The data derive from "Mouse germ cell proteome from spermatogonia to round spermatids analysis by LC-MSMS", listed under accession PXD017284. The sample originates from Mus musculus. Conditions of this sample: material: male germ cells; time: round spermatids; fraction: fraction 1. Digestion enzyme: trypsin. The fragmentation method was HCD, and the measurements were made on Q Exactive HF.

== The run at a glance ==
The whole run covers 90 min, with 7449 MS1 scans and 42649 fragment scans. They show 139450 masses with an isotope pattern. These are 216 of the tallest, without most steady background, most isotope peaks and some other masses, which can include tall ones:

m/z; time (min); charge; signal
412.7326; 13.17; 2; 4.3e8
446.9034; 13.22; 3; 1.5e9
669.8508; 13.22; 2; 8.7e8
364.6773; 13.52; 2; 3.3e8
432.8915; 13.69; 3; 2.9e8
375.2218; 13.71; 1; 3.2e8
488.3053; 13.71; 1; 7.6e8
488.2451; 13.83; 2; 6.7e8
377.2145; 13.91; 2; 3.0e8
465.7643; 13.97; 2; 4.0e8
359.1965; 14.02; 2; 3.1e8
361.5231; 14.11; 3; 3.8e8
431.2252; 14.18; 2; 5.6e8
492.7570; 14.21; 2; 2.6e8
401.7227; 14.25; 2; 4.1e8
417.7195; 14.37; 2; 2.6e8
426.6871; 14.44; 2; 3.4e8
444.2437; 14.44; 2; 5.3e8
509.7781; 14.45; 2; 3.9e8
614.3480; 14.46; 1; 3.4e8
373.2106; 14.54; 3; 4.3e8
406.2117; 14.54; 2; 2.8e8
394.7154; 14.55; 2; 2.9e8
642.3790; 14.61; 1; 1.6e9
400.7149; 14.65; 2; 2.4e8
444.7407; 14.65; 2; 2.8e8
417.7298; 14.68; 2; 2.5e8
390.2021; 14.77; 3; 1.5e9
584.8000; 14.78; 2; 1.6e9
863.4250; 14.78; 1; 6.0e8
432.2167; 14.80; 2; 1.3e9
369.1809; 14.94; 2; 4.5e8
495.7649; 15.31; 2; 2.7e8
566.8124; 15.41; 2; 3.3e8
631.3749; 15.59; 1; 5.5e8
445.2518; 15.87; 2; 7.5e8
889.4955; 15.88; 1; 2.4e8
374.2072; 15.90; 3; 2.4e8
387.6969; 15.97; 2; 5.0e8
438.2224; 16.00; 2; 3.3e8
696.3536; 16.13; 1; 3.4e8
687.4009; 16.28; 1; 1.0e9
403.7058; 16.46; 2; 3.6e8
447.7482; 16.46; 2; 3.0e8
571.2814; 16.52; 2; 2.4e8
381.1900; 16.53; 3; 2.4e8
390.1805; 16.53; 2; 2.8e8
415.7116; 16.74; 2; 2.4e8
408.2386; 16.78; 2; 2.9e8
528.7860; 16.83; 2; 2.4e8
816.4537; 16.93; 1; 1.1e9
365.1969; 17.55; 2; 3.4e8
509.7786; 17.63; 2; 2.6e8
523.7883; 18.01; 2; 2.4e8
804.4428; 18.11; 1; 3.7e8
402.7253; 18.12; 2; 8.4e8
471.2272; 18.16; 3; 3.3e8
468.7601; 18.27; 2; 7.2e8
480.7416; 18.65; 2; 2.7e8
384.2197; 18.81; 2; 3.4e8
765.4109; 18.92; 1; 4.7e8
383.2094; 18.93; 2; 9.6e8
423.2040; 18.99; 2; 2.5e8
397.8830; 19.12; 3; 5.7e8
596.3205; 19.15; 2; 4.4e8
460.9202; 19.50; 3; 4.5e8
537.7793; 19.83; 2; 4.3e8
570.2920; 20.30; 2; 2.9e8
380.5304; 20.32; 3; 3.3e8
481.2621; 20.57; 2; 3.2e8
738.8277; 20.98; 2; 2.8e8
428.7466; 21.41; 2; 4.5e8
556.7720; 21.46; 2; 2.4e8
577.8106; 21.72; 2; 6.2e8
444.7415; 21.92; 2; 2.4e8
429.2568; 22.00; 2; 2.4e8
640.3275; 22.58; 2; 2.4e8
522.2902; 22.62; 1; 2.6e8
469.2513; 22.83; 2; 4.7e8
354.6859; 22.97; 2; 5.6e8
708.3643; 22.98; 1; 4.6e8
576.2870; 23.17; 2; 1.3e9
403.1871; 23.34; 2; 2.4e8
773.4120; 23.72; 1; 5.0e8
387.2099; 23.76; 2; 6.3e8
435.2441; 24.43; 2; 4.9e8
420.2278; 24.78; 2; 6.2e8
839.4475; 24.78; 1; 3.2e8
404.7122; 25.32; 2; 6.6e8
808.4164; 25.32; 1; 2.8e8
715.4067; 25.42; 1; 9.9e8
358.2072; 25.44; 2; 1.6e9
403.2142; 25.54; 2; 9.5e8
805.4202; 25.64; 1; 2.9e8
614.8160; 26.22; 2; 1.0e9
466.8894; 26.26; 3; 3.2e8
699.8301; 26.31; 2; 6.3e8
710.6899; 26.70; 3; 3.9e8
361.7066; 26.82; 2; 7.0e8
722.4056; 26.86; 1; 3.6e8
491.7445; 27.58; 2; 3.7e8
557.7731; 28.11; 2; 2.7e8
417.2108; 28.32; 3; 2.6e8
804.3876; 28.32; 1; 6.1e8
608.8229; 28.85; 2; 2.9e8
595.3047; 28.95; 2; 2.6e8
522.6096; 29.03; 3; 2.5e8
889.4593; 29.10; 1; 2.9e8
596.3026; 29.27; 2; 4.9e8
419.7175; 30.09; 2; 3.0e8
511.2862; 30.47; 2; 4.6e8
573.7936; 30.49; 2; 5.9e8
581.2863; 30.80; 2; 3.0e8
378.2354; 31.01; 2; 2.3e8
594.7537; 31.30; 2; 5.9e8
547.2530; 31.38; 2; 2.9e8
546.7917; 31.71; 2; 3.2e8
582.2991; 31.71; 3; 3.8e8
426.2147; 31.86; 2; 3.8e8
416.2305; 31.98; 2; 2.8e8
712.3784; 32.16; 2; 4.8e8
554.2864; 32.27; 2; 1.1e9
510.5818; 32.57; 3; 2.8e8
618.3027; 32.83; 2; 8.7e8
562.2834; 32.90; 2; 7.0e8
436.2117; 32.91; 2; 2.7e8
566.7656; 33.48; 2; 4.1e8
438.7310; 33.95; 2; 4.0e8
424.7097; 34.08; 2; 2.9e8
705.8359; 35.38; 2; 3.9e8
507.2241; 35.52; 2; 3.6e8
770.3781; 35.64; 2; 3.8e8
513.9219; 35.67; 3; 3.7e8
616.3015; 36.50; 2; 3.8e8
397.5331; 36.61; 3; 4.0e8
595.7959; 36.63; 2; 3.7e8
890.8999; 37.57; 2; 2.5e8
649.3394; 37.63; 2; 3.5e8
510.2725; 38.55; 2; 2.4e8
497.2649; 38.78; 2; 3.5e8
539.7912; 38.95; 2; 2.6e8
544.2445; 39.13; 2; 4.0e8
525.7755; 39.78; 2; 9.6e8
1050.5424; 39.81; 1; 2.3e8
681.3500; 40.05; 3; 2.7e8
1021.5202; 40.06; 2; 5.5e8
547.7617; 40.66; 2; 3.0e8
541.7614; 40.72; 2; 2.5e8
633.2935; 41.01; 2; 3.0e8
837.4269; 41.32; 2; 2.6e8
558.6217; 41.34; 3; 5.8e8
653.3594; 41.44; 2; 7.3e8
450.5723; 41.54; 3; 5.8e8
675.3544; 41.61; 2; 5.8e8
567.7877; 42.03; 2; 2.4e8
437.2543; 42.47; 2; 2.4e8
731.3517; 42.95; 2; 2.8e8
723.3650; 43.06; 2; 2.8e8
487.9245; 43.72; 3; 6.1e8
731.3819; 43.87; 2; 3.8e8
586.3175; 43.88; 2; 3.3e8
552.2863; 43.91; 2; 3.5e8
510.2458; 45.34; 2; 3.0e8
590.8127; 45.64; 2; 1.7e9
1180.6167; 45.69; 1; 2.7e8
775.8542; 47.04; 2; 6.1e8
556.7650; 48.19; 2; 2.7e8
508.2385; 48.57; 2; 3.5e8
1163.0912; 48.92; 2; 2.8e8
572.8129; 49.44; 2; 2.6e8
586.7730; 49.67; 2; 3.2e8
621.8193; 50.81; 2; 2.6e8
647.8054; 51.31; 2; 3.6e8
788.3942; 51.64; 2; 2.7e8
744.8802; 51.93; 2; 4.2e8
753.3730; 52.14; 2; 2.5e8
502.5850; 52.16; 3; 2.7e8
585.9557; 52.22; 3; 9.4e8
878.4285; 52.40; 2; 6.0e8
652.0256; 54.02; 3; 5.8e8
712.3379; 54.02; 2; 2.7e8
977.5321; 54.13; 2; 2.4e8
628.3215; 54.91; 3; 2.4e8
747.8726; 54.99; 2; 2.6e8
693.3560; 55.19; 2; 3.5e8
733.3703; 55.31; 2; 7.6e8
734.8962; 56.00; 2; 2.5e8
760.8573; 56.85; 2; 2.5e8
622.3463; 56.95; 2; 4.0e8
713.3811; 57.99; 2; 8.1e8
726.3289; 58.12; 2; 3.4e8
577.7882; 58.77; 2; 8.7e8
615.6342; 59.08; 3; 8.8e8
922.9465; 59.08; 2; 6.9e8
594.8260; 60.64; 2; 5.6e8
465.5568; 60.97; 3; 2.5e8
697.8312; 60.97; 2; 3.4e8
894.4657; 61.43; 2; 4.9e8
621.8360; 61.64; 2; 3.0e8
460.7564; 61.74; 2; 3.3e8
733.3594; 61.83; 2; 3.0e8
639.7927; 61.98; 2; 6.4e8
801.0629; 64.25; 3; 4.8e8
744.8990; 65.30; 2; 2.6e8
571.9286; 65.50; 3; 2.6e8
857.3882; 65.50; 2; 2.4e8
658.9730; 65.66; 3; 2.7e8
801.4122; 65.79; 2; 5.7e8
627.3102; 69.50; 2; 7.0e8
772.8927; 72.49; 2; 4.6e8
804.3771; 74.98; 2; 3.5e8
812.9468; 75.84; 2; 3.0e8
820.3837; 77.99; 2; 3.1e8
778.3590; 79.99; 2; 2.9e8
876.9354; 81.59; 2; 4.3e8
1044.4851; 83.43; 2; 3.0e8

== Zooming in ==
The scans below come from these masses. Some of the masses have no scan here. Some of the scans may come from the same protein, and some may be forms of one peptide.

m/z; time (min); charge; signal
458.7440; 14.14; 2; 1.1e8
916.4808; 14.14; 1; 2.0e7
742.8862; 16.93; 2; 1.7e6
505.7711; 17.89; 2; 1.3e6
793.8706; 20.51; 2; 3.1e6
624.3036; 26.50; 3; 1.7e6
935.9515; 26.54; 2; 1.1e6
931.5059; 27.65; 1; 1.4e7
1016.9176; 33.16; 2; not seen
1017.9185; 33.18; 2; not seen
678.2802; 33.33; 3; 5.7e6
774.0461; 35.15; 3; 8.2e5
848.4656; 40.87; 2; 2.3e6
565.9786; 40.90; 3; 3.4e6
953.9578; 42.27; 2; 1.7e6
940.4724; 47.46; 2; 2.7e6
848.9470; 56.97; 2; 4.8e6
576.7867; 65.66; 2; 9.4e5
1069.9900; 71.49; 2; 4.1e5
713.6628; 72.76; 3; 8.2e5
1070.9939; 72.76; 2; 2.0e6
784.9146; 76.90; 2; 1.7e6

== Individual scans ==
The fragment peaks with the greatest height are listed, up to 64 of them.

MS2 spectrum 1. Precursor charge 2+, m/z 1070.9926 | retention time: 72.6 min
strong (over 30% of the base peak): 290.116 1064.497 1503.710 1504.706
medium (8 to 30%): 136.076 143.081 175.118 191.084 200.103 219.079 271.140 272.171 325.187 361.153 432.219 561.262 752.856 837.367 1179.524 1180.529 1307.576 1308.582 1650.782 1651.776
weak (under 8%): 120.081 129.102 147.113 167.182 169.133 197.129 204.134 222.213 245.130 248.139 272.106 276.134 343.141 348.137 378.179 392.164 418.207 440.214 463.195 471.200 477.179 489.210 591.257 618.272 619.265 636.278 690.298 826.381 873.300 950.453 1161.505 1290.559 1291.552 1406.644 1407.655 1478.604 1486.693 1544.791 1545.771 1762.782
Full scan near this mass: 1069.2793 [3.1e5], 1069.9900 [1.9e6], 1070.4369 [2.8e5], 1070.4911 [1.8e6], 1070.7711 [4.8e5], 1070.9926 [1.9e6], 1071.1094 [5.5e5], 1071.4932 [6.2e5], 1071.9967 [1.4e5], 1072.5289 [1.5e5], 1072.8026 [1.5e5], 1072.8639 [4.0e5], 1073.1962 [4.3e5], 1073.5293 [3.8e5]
Shortlist: {"SMAAQFPVQN[Deamidated]NLFEEQER selected as M+2": 0.90}
Source protein: TRAF-type zinc finger domain-containing protein 1 (Trafd1, Q3UDK1)
Explained peaks: y1 at 175.118, y3 at 432.219, y4 at 561.262, y5 at 690.298, y6 at 837.367, y7 at 950.453, y8 at 1064.497, y9 at 1179.524, y10 at 1307.576, y11 at 1406.644, y12 at 1503.710, y13 at 1650.782, b2 at 219.079, b3 at 290.116, b4 at 361.153, b5 at 489.210, b6 at 636.278, y9-H2O at 1161.505, y10-NH3 at 1290.559, y12-NH3 at 1486.693, b3-H2O at 272.106, b4-H2O at 343.141, b5-H2O at 471.200, b6-H2O at 618.272, a2 at 191.084, AA internal at 143.081, PV-CO internal at 169.133, PV internal at 197.129, AQ internal at 200.103, FP internal at 245.130, QF-CO internal at 248.139, AAQ internal at 271.140, QF internal at 276.134, PVQ internal at 325.187, AAQF internal at 418.207, PVQN[Deamidated] internal at 440.214, imm. F at 120.081, y9 M+1 at 1180.529, y10-NH3 M+1 at 1291.552, y10 M+1 at 1308.582, y11 M+1 at 1407.655, y12 M+1 at 1504.706, y13 M+1 at 1651.776

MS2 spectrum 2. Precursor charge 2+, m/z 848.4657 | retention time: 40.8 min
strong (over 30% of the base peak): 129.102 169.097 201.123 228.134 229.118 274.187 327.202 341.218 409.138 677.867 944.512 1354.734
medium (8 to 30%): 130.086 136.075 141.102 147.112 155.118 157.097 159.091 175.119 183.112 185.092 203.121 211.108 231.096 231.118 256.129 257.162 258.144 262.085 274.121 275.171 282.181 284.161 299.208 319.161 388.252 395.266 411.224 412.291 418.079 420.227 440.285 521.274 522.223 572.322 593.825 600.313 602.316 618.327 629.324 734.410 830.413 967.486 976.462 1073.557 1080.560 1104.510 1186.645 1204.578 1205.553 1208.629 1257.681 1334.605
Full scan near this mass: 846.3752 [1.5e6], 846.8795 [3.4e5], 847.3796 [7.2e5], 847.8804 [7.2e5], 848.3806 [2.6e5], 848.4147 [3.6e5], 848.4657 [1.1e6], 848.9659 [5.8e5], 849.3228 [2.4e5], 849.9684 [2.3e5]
Shortlist: {"EVLPALEGNKEQIQK": 0.99}
Source protein: Prefoldin subunit 2 (Pfdn2, O70591)
Explained peaks: y1 at 147.112, y2 at 275.171, y3 at 388.252, y8 at 944.512, y9 at 1073.557, y10 at 1186.645, y10++ at 593.825, y11 at 1257.681, y12 at 1354.734, y12++ at 677.867, y13++ at 734.410, b2 at 229.118, y1-H2O at 129.102, y1-NH3 at 130.086, y2-H2O at 257.162, y2-NH3 at 258.144, b2-H2O at 211.108, a2 at 201.123, LPA internal at 282.181, LPAL internal at 395.266, PALE internal at 411.224

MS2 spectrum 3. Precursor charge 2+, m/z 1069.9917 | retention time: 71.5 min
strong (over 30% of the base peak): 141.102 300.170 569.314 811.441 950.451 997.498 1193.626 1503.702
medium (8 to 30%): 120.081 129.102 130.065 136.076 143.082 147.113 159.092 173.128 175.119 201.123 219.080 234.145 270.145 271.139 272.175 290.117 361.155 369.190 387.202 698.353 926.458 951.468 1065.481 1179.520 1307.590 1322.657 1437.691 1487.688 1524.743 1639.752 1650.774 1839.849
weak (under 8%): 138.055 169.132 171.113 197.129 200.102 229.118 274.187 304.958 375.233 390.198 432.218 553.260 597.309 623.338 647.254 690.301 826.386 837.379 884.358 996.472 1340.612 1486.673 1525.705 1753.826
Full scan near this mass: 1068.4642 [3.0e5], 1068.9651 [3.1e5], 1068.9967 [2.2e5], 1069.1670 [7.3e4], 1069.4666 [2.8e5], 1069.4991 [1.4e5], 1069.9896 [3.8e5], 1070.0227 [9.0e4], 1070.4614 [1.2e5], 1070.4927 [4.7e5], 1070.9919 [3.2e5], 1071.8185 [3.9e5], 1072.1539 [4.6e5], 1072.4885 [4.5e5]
Shortlist: {"SMAAQFPVQNN[Deamidated]LFEEQER": 0.99}
Source protein: TRAF-type zinc finger domain-containing protein 1 (Trafd1, Q3UDK1)
Explained peaks: y1 at 175.119, y3 at 432.218, y5 at 690.301, y6 at 837.379, y7 at 950.451, y8 at 1065.481, y9 at 1179.520, y10 at 1307.590, y12 at 1503.702, y13 at 1650.774, b2 at 219.080, b3 at 290.117, b4 at 361.155, y12-NH3 at 1486.673, AAQ internal at 271.139, imm. F at 120.081

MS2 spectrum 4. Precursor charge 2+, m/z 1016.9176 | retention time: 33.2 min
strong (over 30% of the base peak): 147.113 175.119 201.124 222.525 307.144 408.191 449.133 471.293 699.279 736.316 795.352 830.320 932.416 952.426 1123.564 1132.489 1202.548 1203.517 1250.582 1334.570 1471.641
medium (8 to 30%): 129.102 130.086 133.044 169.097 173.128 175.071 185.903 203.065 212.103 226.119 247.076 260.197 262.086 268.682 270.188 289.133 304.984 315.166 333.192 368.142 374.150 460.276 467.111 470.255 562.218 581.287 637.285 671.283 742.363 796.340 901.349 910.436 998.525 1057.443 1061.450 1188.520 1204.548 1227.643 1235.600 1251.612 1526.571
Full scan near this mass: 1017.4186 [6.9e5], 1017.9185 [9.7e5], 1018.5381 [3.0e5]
Shortlist: {"SDMDIHMAAEHC[Carbamidomethyl]QVTC[Carbamidomethyl]K": 0.99}
Source protein: TRAF-type zinc finger domain-containing protein 1 (Trafd1, Q3UDK1)
Explained peaks: y1 at 147.113, y2 at 307.144, y3 at 408.191, y6 at 795.352, y7 at 932.416, y8 at 1061.450, y9 at 1132.489, y10 at 1203.517, y11 at 1334.570, y12 at 1471.641, y12++ at 736.316, b2 at 203.065, b4 at 449.133, b5 at 562.218, b6 at 699.279, b7 at 830.320, b8 at 901.349, b13 at 1526.571, y1-H2O at 129.102, y1-NH3 at 130.086, y2-H2O at 289.133, a2 at 175.071, a6 at 671.283, VT-CO internal at 173.128, VT internal at 201.124, DM internal at 247.076, TC[Carbamidomethyl] internal at 262.086, imm. C(cam) at 133.044

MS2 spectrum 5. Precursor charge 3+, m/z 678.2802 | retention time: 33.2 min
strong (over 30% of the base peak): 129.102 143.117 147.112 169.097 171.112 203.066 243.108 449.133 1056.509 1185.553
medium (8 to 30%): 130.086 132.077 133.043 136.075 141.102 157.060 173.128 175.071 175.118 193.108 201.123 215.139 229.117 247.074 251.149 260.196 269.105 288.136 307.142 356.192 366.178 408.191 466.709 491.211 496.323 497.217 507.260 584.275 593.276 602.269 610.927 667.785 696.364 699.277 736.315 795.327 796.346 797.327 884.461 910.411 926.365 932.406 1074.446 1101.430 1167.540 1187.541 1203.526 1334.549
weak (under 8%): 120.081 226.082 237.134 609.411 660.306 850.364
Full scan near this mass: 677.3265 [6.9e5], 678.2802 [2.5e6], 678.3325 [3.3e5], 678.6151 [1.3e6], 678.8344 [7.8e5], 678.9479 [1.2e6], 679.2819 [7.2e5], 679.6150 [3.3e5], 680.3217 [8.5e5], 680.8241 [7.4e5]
The same neutral mass as scan 4, in a different charge state and at about the same time. Recurring here: scan 4's b6, y1, y2, y3, y7, y10, y11 and y12++.
Shortlist: {"SDMDIHMAAEHC[Carbamidomethyl]QVTC[Carbamidomethyl]K": 0.99}
Source protein: TRAF-type zinc finger domain-containing protein 1 (Trafd1, Q3UDK1)
Explained peaks: y1 at 147.112, y2 at 307.142, y3 at 408.191, y4 at 507.260, y7 at 932.406, y7++ at 466.709, y10 at 1203.526, y10++ at 602.269, y11 at 1334.549, y11++ at 667.785, y12++ at 736.315, y14++ at 850.364, y15+++ at 610.927, b2 at 203.066, b4 at 449.133, b6 at 699.277, b10 at 1101.430, y1-H2O at 129.102, y1-NH3 at 130.086, a2 at 175.071, DIH internal at 366.178, MDIH internal at 497.217, imm. C(cam) at 133.043

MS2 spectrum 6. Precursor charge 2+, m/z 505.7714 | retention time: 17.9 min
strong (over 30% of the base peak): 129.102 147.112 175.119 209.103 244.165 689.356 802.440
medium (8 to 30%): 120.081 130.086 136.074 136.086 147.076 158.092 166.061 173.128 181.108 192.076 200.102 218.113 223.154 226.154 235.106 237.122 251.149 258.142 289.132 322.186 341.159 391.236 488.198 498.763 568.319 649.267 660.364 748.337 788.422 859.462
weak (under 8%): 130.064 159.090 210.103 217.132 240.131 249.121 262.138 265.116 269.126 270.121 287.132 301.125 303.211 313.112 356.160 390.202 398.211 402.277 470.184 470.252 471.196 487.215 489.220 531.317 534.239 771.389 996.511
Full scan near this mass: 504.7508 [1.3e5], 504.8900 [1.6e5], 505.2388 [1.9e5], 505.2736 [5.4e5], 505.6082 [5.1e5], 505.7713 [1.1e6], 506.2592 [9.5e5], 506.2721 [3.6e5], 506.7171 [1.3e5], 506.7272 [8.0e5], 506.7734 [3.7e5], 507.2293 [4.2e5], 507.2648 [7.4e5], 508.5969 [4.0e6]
Shortlist: no confident match

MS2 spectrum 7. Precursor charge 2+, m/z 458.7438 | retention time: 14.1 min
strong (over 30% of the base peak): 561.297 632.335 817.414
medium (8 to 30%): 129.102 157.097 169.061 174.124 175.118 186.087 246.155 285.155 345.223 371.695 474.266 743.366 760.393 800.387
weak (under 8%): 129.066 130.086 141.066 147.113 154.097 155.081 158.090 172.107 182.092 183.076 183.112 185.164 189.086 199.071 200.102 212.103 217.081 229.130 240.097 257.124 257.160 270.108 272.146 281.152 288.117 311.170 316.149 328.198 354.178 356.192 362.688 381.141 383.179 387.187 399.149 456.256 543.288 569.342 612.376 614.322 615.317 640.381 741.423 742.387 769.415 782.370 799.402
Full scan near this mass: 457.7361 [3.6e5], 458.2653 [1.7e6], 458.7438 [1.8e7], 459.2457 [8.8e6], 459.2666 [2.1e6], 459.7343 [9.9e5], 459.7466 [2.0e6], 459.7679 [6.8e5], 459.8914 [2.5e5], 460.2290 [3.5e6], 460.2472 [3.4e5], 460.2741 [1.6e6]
Shortlist: {"VGQASEVAR": 0.99}
Source protein: Cell division cycle 5-like protein (Cdc5l, Q6A068)
Explained peaks: y1 at 175.118, y2 at 246.155, y3 at 345.223, y4 at 474.266, y5 at 561.297, y5++ at 281.152, y6 at 632.335, y7 at 760.393, y8 at 817.414, b2 at 157.097, b3 at 285.155, b4 at 356.192, y1-NH3 at 158.090, y2-NH3 at 229.130, y3-NH3 at 328.198, y4-H2O at 456.256, y5-H2O at 543.288, y5-H2O++ at 272.146, y6-H2O at 614.322, y7-NH3 at 743.366, y7-H2O++ at 371.695, y8-H2O at 799.402, y8-NH3 at 800.387, a2 at 129.102, a3 at 257.160, QA-CO internal at 172.107, GQ internal at 186.087, SE-CO internal at 189.086, SE-H2O internal at 199.071, QA internal at 200.102, SE internal at 217.081, GQA internal at 257.124, ASE-H2O internal at 270.108, ASE internal at 288.117, SEV internal at 316.149, ASEV internal at 387.187

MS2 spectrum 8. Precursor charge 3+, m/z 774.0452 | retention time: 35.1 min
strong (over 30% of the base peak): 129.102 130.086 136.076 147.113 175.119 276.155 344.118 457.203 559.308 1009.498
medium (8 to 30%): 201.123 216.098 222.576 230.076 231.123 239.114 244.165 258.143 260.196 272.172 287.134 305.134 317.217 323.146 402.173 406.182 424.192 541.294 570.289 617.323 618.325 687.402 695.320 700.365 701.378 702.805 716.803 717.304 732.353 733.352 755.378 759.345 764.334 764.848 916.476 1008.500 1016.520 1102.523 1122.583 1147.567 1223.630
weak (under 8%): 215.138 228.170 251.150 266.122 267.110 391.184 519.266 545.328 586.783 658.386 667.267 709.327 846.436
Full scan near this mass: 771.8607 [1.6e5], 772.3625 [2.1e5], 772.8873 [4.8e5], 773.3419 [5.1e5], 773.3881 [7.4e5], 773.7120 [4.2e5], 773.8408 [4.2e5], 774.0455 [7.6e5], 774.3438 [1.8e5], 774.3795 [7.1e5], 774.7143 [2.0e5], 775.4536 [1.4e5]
Shortlist: {"VKHQGDLSSGYMDDVKPESVK selected as M+1": 0.90}
Source protein: TRAF-type zinc finger domain-containing protein 1 (Trafd1, Q3UDK1)
Explained peaks: y1 at 147.113, y5 at 559.308, y6 at 687.402, y9 at 1016.520, y10 at 1147.567, b2 at 228.170, b10 at 1009.498, b11++ at 586.783, y1-H2O at 129.102, y1-NH3 at 130.086, y5-H2O at 541.294, HQG internal at 323.146, imm. Y at 136.076

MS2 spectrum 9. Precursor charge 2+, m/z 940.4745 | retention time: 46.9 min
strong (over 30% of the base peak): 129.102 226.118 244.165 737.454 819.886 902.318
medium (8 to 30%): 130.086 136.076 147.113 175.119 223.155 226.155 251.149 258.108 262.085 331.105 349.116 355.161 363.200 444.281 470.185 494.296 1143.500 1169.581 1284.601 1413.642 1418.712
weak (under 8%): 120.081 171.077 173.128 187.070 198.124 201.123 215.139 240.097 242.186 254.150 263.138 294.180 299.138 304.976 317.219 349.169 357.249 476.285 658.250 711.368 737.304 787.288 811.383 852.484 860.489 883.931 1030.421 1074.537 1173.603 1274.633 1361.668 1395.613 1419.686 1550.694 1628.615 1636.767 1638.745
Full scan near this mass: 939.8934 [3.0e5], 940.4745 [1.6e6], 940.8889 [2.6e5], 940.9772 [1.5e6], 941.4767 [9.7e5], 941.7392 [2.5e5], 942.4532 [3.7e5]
Shortlist: {"LKPQEN[Deamidated]GMEDPPVSLPK": 0.99}
Source protein: Nucleolar protein 56 (Nop56, Q9D6Z1)
Explained peaks: y1 at 147.113, y2 at 244.165, y3 at 357.249, y4 at 444.281, y7 at 737.454, y8 at 852.484, y11 at 1169.581, y12 at 1284.601, y13 at 1413.642, y15 at 1638.745, y15++ at 819.886, y16++ at 883.931, b2 at 242.186, b6 at 711.368, b10 at 1143.500, b15 at 1636.767, y1-H2O at 129.102, y1-NH3 at 130.086, y2-H2O at 226.155, y15-NH3++ at 811.383, SL-CO internal at 173.128, PQ-CO internal at 198.124, SL internal at 201.123, PQ internal at 226.118, QE-H2O internal at 240.097, QE internal at 258.108, PPV internal at 294.180, PQE internal at 355.161, PQEN[Deamidated] internal at 470.185, PPVSL internal at 494.296, PQEN[Deamidated]GM internal at 658.250

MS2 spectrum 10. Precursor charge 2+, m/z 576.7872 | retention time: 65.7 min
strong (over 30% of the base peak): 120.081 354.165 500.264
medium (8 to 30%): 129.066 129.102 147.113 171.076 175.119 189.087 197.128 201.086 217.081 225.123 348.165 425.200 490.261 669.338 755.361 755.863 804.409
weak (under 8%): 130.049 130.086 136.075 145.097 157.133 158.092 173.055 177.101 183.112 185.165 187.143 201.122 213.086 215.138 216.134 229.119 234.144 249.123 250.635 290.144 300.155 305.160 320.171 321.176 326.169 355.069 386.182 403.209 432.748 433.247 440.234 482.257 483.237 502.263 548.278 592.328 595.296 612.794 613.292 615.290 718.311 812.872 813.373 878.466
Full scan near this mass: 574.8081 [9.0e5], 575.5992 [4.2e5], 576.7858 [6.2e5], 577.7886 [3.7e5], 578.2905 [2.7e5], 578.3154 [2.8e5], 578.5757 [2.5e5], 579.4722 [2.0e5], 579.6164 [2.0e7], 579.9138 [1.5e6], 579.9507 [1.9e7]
Shortlist: {"[Gln->pyro-Glu]-QIEALDPPMR": 0.99}
Source protein: TRAF-type zinc finger domain-containing protein 1 (Trafd1, Q3UDK1)
Explained peaks: y1 at 175.119, y3 at 403.209, y4 at 500.264, y5 at 615.290, b2 at 225.123, b3 at 354.165, b4 at 425.200, y1-NH3 at 158.092, y3-NH3 at 386.182, y4-NH3 at 483.237, a2 at 197.128, a3 at 326.169, EA internal at 201.086, LD-CO internal at 201.122, DP internal at 213.086, LD internal at 229.119, ALD internal at 300.155

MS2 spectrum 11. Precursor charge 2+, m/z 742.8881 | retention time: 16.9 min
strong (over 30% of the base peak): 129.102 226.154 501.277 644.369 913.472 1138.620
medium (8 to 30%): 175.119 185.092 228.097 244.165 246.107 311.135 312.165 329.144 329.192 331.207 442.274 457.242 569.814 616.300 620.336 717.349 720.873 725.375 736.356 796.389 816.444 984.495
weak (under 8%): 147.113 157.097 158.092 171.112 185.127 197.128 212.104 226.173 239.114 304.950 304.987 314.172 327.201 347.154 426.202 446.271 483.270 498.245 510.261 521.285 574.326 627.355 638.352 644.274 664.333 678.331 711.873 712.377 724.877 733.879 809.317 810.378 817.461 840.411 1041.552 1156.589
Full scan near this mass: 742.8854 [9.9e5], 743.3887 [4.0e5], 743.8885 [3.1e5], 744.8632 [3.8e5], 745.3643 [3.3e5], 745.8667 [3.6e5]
Shortlist: {"SGTTPKPVTN[Deamidated]ATPGR": 0.99}
Source protein: Cell division cycle 5-like protein (Cdc5l, Q6A068)
Explained peaks: y1 at 175.119, y3 at 329.192, y5 at 501.277, y6 at 616.300, y7 at 717.349, y9 at 913.472, y9++ at 457.242, y10 at 1041.552, y10++ at 521.285, y11 at 1138.620, y11++ at 569.814, y12++ at 620.336, b3 at 246.107, b4 at 347.154, b10 at 984.495, b12 at 1156.589, y1-NH3 at 158.092, y3-NH3 at 312.165, y5-H2O at 483.270, b3-H2O at 228.097, b4-H2O at 329.144, b5-H2O at 426.202, parent-H2O++ at 733.879, PV internal at 197.128, PK internal at 226.154, TPK internal at 327.201, PKPVTN[Deamidated] internal at 638.352

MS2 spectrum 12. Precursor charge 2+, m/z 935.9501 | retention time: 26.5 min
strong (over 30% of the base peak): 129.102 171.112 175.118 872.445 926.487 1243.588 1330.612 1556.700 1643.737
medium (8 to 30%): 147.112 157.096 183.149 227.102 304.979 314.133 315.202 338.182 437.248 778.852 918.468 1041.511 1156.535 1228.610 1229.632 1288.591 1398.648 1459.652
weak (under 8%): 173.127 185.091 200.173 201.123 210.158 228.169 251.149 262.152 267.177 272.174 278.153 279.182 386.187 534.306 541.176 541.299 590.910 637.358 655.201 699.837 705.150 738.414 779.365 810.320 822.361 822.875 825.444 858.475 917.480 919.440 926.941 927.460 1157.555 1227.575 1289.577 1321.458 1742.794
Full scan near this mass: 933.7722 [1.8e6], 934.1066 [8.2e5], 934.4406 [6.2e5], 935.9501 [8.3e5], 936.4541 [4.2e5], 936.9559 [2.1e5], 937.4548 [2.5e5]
Shortlist: {"KVSPESSDDTSTTVVYR": 0.99}
Source protein: Isoform 2 of Glutaminase kidney isoform, mitochondrial (Gls, D3Z7P3-2)
Explained peaks: y1 at 175.118, y2 at 338.182, y3 at 437.248, y5 at 637.358, y6 at 738.414, y7 at 825.444, y8 at 926.487, y9 at 1041.511, y10 at 1156.535, y11 at 1243.588, y12 at 1330.612, y13 at 1459.652, y14 at 1556.700, y14++ at 778.852, y15 at 1643.737, y15++ at 822.361, y16 at 1742.794, b2 at 228.169, b3 at 315.202, b5 at 541.299, b2-H2O at 210.158, a2 at 200.173, parent-H2O++ at 926.941, SP-CO internal at 157.096, TV-CO internal at 173.127, SP internal at 185.091, TV internal at 201.123, PE internal at 227.102, SPE internal at 314.133

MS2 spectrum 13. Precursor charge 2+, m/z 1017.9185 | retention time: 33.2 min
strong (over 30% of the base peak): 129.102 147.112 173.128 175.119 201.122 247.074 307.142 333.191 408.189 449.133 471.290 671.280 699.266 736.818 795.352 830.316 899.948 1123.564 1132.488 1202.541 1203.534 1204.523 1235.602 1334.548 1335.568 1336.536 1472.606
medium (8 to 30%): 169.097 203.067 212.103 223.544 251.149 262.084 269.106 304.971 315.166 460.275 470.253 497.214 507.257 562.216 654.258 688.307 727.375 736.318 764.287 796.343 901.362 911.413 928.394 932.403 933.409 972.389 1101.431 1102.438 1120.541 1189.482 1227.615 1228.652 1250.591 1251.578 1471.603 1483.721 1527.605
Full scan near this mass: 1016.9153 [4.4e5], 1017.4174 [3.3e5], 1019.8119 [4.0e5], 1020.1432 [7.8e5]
Shortlist: {"SDMDIHMAAEHC[Carbamidomethyl]QVTC[Carbamidomethyl]K selected as M+2": 0.99}
Source protein: TRAF-type zinc finger domain-containing protein 1 (Trafd1, Q3UDK1)
Explained peaks: y1 at 147.112, y2 at 307.142, y3 at 408.189, y4 at 507.257, y6 at 795.352, y7 at 932.403, y9 at 1132.488, y10 at 1203.534, y11 at 1334.548, y12 at 1471.603, y12++ at 736.318, b2 at 203.067, b4 at 449.133, b5 at 562.216, b6 at 699.266, b7 at 830.316, b8 at 901.362, b9 at 972.389, b10 at 1101.431, y1-H2O at 129.102, a6 at 671.280, MDIH internal at 497.214, y12++ M+1 at 736.818, y7 M+1 at 933.409, b10 M+1 at 1102.438, y12 M+1 at 1472.606

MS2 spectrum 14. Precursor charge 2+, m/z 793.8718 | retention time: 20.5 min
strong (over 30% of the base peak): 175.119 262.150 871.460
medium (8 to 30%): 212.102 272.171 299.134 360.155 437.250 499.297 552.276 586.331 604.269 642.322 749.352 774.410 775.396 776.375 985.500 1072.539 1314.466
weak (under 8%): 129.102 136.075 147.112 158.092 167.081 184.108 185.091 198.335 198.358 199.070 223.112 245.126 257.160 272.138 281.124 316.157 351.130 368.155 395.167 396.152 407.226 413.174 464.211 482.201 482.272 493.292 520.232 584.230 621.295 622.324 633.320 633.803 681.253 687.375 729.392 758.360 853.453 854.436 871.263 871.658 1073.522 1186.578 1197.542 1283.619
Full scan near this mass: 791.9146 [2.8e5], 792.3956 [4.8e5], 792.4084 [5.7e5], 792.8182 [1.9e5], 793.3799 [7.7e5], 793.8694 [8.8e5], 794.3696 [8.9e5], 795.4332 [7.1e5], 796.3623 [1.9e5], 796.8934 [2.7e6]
Shortlist: {"ESSPNSNPSTSPGGIR": 0.99}
Source protein: 5'-AMP-activated protein kinase subunit gamma-2 (Prkag2, Q91WG5)
Explained peaks: y1 at 175.119, y5 at 499.297, y6 at 586.331, y7 at 687.375, y8 at 774.410, y9 at 871.460, y10 at 985.500, y11 at 1072.539, y12 at 1186.578, y13 at 1283.619, y13++ at 642.322, y1-NH3 at 158.092, y5-NH3 at 482.272, y9-H2O at 853.453, y9-NH3 at 854.436, y13-H2O++ at 633.320, y13-NH3++ at 633.803, b2-H2O at 199.070, b6-H2O at 584.230, SP-H2O internal at 167.081, PN-CO internal at 184.108, SP internal at 185.091, PN internal at 212.102, SPN-H2O internal at 281.124, SPN internal at 299.134, PNSN internal at 413.174

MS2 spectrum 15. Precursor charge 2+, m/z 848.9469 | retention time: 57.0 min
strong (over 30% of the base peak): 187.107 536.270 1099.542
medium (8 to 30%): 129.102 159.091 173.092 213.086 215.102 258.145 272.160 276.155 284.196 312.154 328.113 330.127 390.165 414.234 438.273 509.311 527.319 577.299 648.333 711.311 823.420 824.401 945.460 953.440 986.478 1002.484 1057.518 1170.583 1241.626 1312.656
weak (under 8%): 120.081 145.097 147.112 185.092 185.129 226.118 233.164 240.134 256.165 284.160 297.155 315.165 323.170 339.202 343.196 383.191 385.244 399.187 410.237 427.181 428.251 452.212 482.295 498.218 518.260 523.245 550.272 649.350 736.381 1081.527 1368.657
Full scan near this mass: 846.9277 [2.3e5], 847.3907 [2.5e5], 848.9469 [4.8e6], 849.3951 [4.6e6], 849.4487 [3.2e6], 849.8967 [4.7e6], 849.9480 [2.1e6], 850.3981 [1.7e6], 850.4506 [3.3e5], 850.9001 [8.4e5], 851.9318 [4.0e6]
Shortlist: {"TAVLAAAPGPAEAGMLEK": 0.99}
Source protein: 5'-AMP-activated protein kinase subunit gamma-2 (Prkag2, Q91WG5)
Explained peaks: y1 at 147.112, y2 at 276.155, y5 at 577.299, y6 at 648.333, y9 at 945.460, y10 at 1002.484, y11 at 1099.542, y11++ at 550.272, y12 at 1170.583, y13 at 1241.626, y14 at 1312.656, b2 at 173.092, b3 at 272.160, b4 at 385.244, b6 at 527.319, y1-H2O at 129.102, y2-H2O at 258.145, y11-H2O at 1081.527, b5-H2O at 438.273, b6-H2O at 509.311, a2 at 145.097, APG internal at 226.118, AAP internal at 240.134, LAA internal at 256.165, AVL internal at 284.196, AAPG internal at 297.155, APGP internal at 323.170, PGPAE internal at 452.212
Another precursor seems to contribute: DVDPDVAYSSIPYEK (2+, m/z 849.40): b2 at 215.102, b3 at 330.127, b4 at 427.181, y4 at 536.270, y5 at 649.350, y6 at 736.381, y7 at 823.420, y8 at 986.478, y9 at 1057.518, y12 at 1368.657

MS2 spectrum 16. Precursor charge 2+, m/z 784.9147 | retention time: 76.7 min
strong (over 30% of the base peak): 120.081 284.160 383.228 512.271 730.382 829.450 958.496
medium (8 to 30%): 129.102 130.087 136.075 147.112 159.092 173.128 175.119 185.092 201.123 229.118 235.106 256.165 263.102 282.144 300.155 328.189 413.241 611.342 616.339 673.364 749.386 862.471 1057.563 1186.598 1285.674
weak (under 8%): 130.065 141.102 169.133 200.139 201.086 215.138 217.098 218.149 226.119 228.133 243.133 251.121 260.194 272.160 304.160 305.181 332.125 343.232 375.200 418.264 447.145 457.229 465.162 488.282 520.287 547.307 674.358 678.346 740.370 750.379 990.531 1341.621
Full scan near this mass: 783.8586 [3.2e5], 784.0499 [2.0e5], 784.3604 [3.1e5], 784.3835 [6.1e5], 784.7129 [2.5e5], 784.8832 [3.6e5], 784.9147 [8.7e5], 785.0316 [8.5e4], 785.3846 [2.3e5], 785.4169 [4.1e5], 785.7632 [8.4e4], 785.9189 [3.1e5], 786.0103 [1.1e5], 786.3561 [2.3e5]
Shortlist: {"[Acetyl]-AAVVEVEVGGGALAER": 0.99}
Source protein: E3 ubiquitin ligase Rnf121 (Rnf121, Q8R1Z9)
Explained peaks: y1 at 175.119, y2 at 304.160, y3 at 375.200, y4 at 488.282, y6 at 616.339, y7 at 673.364, y8 at 730.382, y9 at 829.450, y10 at 958.496, y11 at 1057.563, y12 at 1186.598, y13 at 1285.674, b2 at 185.092, b3 at 284.160, b4 at 383.228, b5 at 512.271, b6 at 611.342, a3 at 256.165, AE internal at 201.086, VE-CO internal at 201.123, VE internal at 229.118, VVE internal at 328.189, VEVE internal at 457.229
Another precursor seems to contribute: FDSDLQLAMELSAK (2+, m/z 784.38): y1 at 147.112, y2 at 218.149, b2 at 263.102, y3 at 305.181, y4 at 418.264, b4 at 465.162, y5 at 547.307, y6 at 678.346, y7 at 749.386, y8 at 862.471, y9 at 990.531

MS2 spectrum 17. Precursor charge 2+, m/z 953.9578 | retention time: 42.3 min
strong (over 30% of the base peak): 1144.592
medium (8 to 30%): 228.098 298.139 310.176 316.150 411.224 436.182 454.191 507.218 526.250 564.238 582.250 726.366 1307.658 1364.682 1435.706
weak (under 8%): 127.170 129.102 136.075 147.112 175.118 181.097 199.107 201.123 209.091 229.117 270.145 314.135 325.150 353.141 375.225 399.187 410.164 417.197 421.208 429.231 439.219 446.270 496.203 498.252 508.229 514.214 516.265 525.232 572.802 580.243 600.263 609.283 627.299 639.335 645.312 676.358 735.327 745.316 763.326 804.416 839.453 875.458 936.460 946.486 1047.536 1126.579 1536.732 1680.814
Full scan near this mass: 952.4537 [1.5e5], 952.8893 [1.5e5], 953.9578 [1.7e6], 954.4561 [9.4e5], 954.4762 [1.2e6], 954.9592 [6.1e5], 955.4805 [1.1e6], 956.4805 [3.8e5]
Shortlist: {"EPSGTAGYPTAAQTEALSR": 0.99}
Source protein: Cytoplasmic tRNA 2-thiolation protein 2 (Ctu2, Q3U308)
Explained peaks: y1 at 175.118, y4 at 446.270, y6 at 676.358, y7 at 804.416, y8 at 875.458, y9 at 946.486, y10 at 1047.536, y11 at 1144.592, y11++ at 572.802, y12 at 1307.658, y13 at 1364.682, y14 at 1435.706, y17 at 1680.814, b3 at 314.135, b7 at 600.263, b8 at 763.326, y11-H2O at 1126.579, b2-H2O at 209.091, b4-H2O at 353.141, b5-H2O at 454.191, b6-H2O at 525.232, b7-H2O at 582.250, b8-H2O at 745.316, a2 at 199.107, a8 at 735.327, LS internal at 201.123, PTA internal at 270.145, imm. Y at 136.075

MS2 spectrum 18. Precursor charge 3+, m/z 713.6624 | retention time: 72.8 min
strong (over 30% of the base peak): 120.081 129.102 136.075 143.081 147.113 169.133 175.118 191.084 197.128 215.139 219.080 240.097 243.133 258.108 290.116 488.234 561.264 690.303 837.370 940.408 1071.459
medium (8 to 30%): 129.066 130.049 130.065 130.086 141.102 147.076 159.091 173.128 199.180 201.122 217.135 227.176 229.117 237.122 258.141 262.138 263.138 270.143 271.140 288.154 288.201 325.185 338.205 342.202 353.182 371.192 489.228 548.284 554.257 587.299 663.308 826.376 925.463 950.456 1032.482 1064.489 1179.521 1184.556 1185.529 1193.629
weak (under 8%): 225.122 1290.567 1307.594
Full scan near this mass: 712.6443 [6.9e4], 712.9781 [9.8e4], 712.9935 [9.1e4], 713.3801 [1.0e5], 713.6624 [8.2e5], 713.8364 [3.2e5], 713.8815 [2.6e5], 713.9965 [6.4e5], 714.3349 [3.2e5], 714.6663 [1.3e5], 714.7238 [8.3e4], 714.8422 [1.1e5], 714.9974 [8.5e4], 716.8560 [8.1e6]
The same neutral mass as scan 3, in a different charge state. A modification may sit on another residue here, which would move the fragments between the two sites. Recurring here: scan 3's b2, b3, y1, y5, y6, y7, y9 and y10.
Shortlist: {"SMAAQFPVQN[Deamidated]NLFEEQER": 0.90, "SMAAQFPVQNN[Deamidated]LFEEQER": 0.10}
Source protein: TRAF-type zinc finger domain-containing protein 1 (Trafd1, Q3UDK1)
Explained peaks under the best match: y1 at 175.118, y4 at 561.264, y5 at 690.303, y6 at 837.370, y7 at 950.456, y8 at 1064.489, y9 at 1179.521, y10 at 1307.594, b2 at 219.080, b3 at 290.116, y10-NH3 at 1290.567, a2 at 191.084, AAQ internal at 271.140, PVQ internal at 325.185, PVQN[Deamidated]N internal at 554.257, imm. F at 120.081

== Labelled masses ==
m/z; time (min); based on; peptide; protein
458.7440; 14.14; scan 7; VGQASEVAR; Cdc5l
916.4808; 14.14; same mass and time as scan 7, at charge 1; VGQASEVAR; Cdc5l
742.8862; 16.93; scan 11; SGTTPKPVTN[Deamidated]ATPGR; Cdc5l
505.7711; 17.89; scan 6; unassigned; -
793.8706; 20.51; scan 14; ESSPNSNPSTSPGGIR; Prkag2
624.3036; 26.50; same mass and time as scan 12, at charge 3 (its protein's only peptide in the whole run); KVSPESSDDTSTTVVYR; Gls (rests on one peptide)
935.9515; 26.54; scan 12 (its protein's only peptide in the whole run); KVSPESSDDTSTTVVYR; Gls (rests on one peptide)
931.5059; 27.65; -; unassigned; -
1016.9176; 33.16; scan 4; SDMDIHMAAEHC[Carbamidomethyl]QVTC[Carbamidomethyl]K; Trafd1
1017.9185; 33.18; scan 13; SDMDIHMAAEHC[Carbamidomethyl]QVTC[Carbamidomethyl]K selected as M+2; Trafd1
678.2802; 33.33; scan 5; SDMDIHMAAEHC[Carbamidomethyl]QVTC[Carbamidomethyl]K; Trafd1
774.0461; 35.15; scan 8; VKHQGDLSSGYMDDVKPESVK selected as M+1; Trafd1
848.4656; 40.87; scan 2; EVLPALEGNKEQIQK; Pfdn2
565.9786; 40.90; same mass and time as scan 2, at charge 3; EVLPALEGNKEQIQK; Pfdn2
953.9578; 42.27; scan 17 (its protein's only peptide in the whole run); EPSGTAGYPTAAQTEALSR; Ctu2 (rests on one peptide)
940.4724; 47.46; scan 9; LKPQEN[Deamidated]GMEDPPVSLPK; Nop56
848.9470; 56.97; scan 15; TAVLAAAPGPAEAGMLEK; Prkag2
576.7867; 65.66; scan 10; [Gln->pyro-Glu]-QIEALDPPMR; Trafd1
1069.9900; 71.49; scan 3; SMAAQFPVQNN[Deamidated]LFEEQER; Trafd1
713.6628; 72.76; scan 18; SMAAQFPVQN[Deamidated]NLFEEQER (site uncertain); Trafd1
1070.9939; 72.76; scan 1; SMAAQFPVQN[Deamidated]NLFEEQER selected as M+2; Trafd1
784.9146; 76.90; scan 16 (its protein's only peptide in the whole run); [Acetyl]-AAVVEVEVGGGALAER; Rnf121 (rests on one peptide)

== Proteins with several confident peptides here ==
- Scans 1, 3, 4, 5, 8, 10, 13 and 18: 4 peptides of TRAF-type zinc finger domain-containing protein 1 (Trafd1, Q3UDK1). These scans cover residues 49-65, 171-180, 203-220 and 423-443 of its 580 residues.
- Scans 7 and 11: 2 peptides of Cell division cycle 5-like protein (Cdc5l, Q6A068). These scans cover residues 313-321 and 427-441 of its 802 residues.
- Scans 14 and 15: 2 peptides of 5'-AMP-activated protein kinase subunit gamma-2 (Prkag2, Q91WG5). These scans cover residues 133-148 and 227-244 of its 566 residues.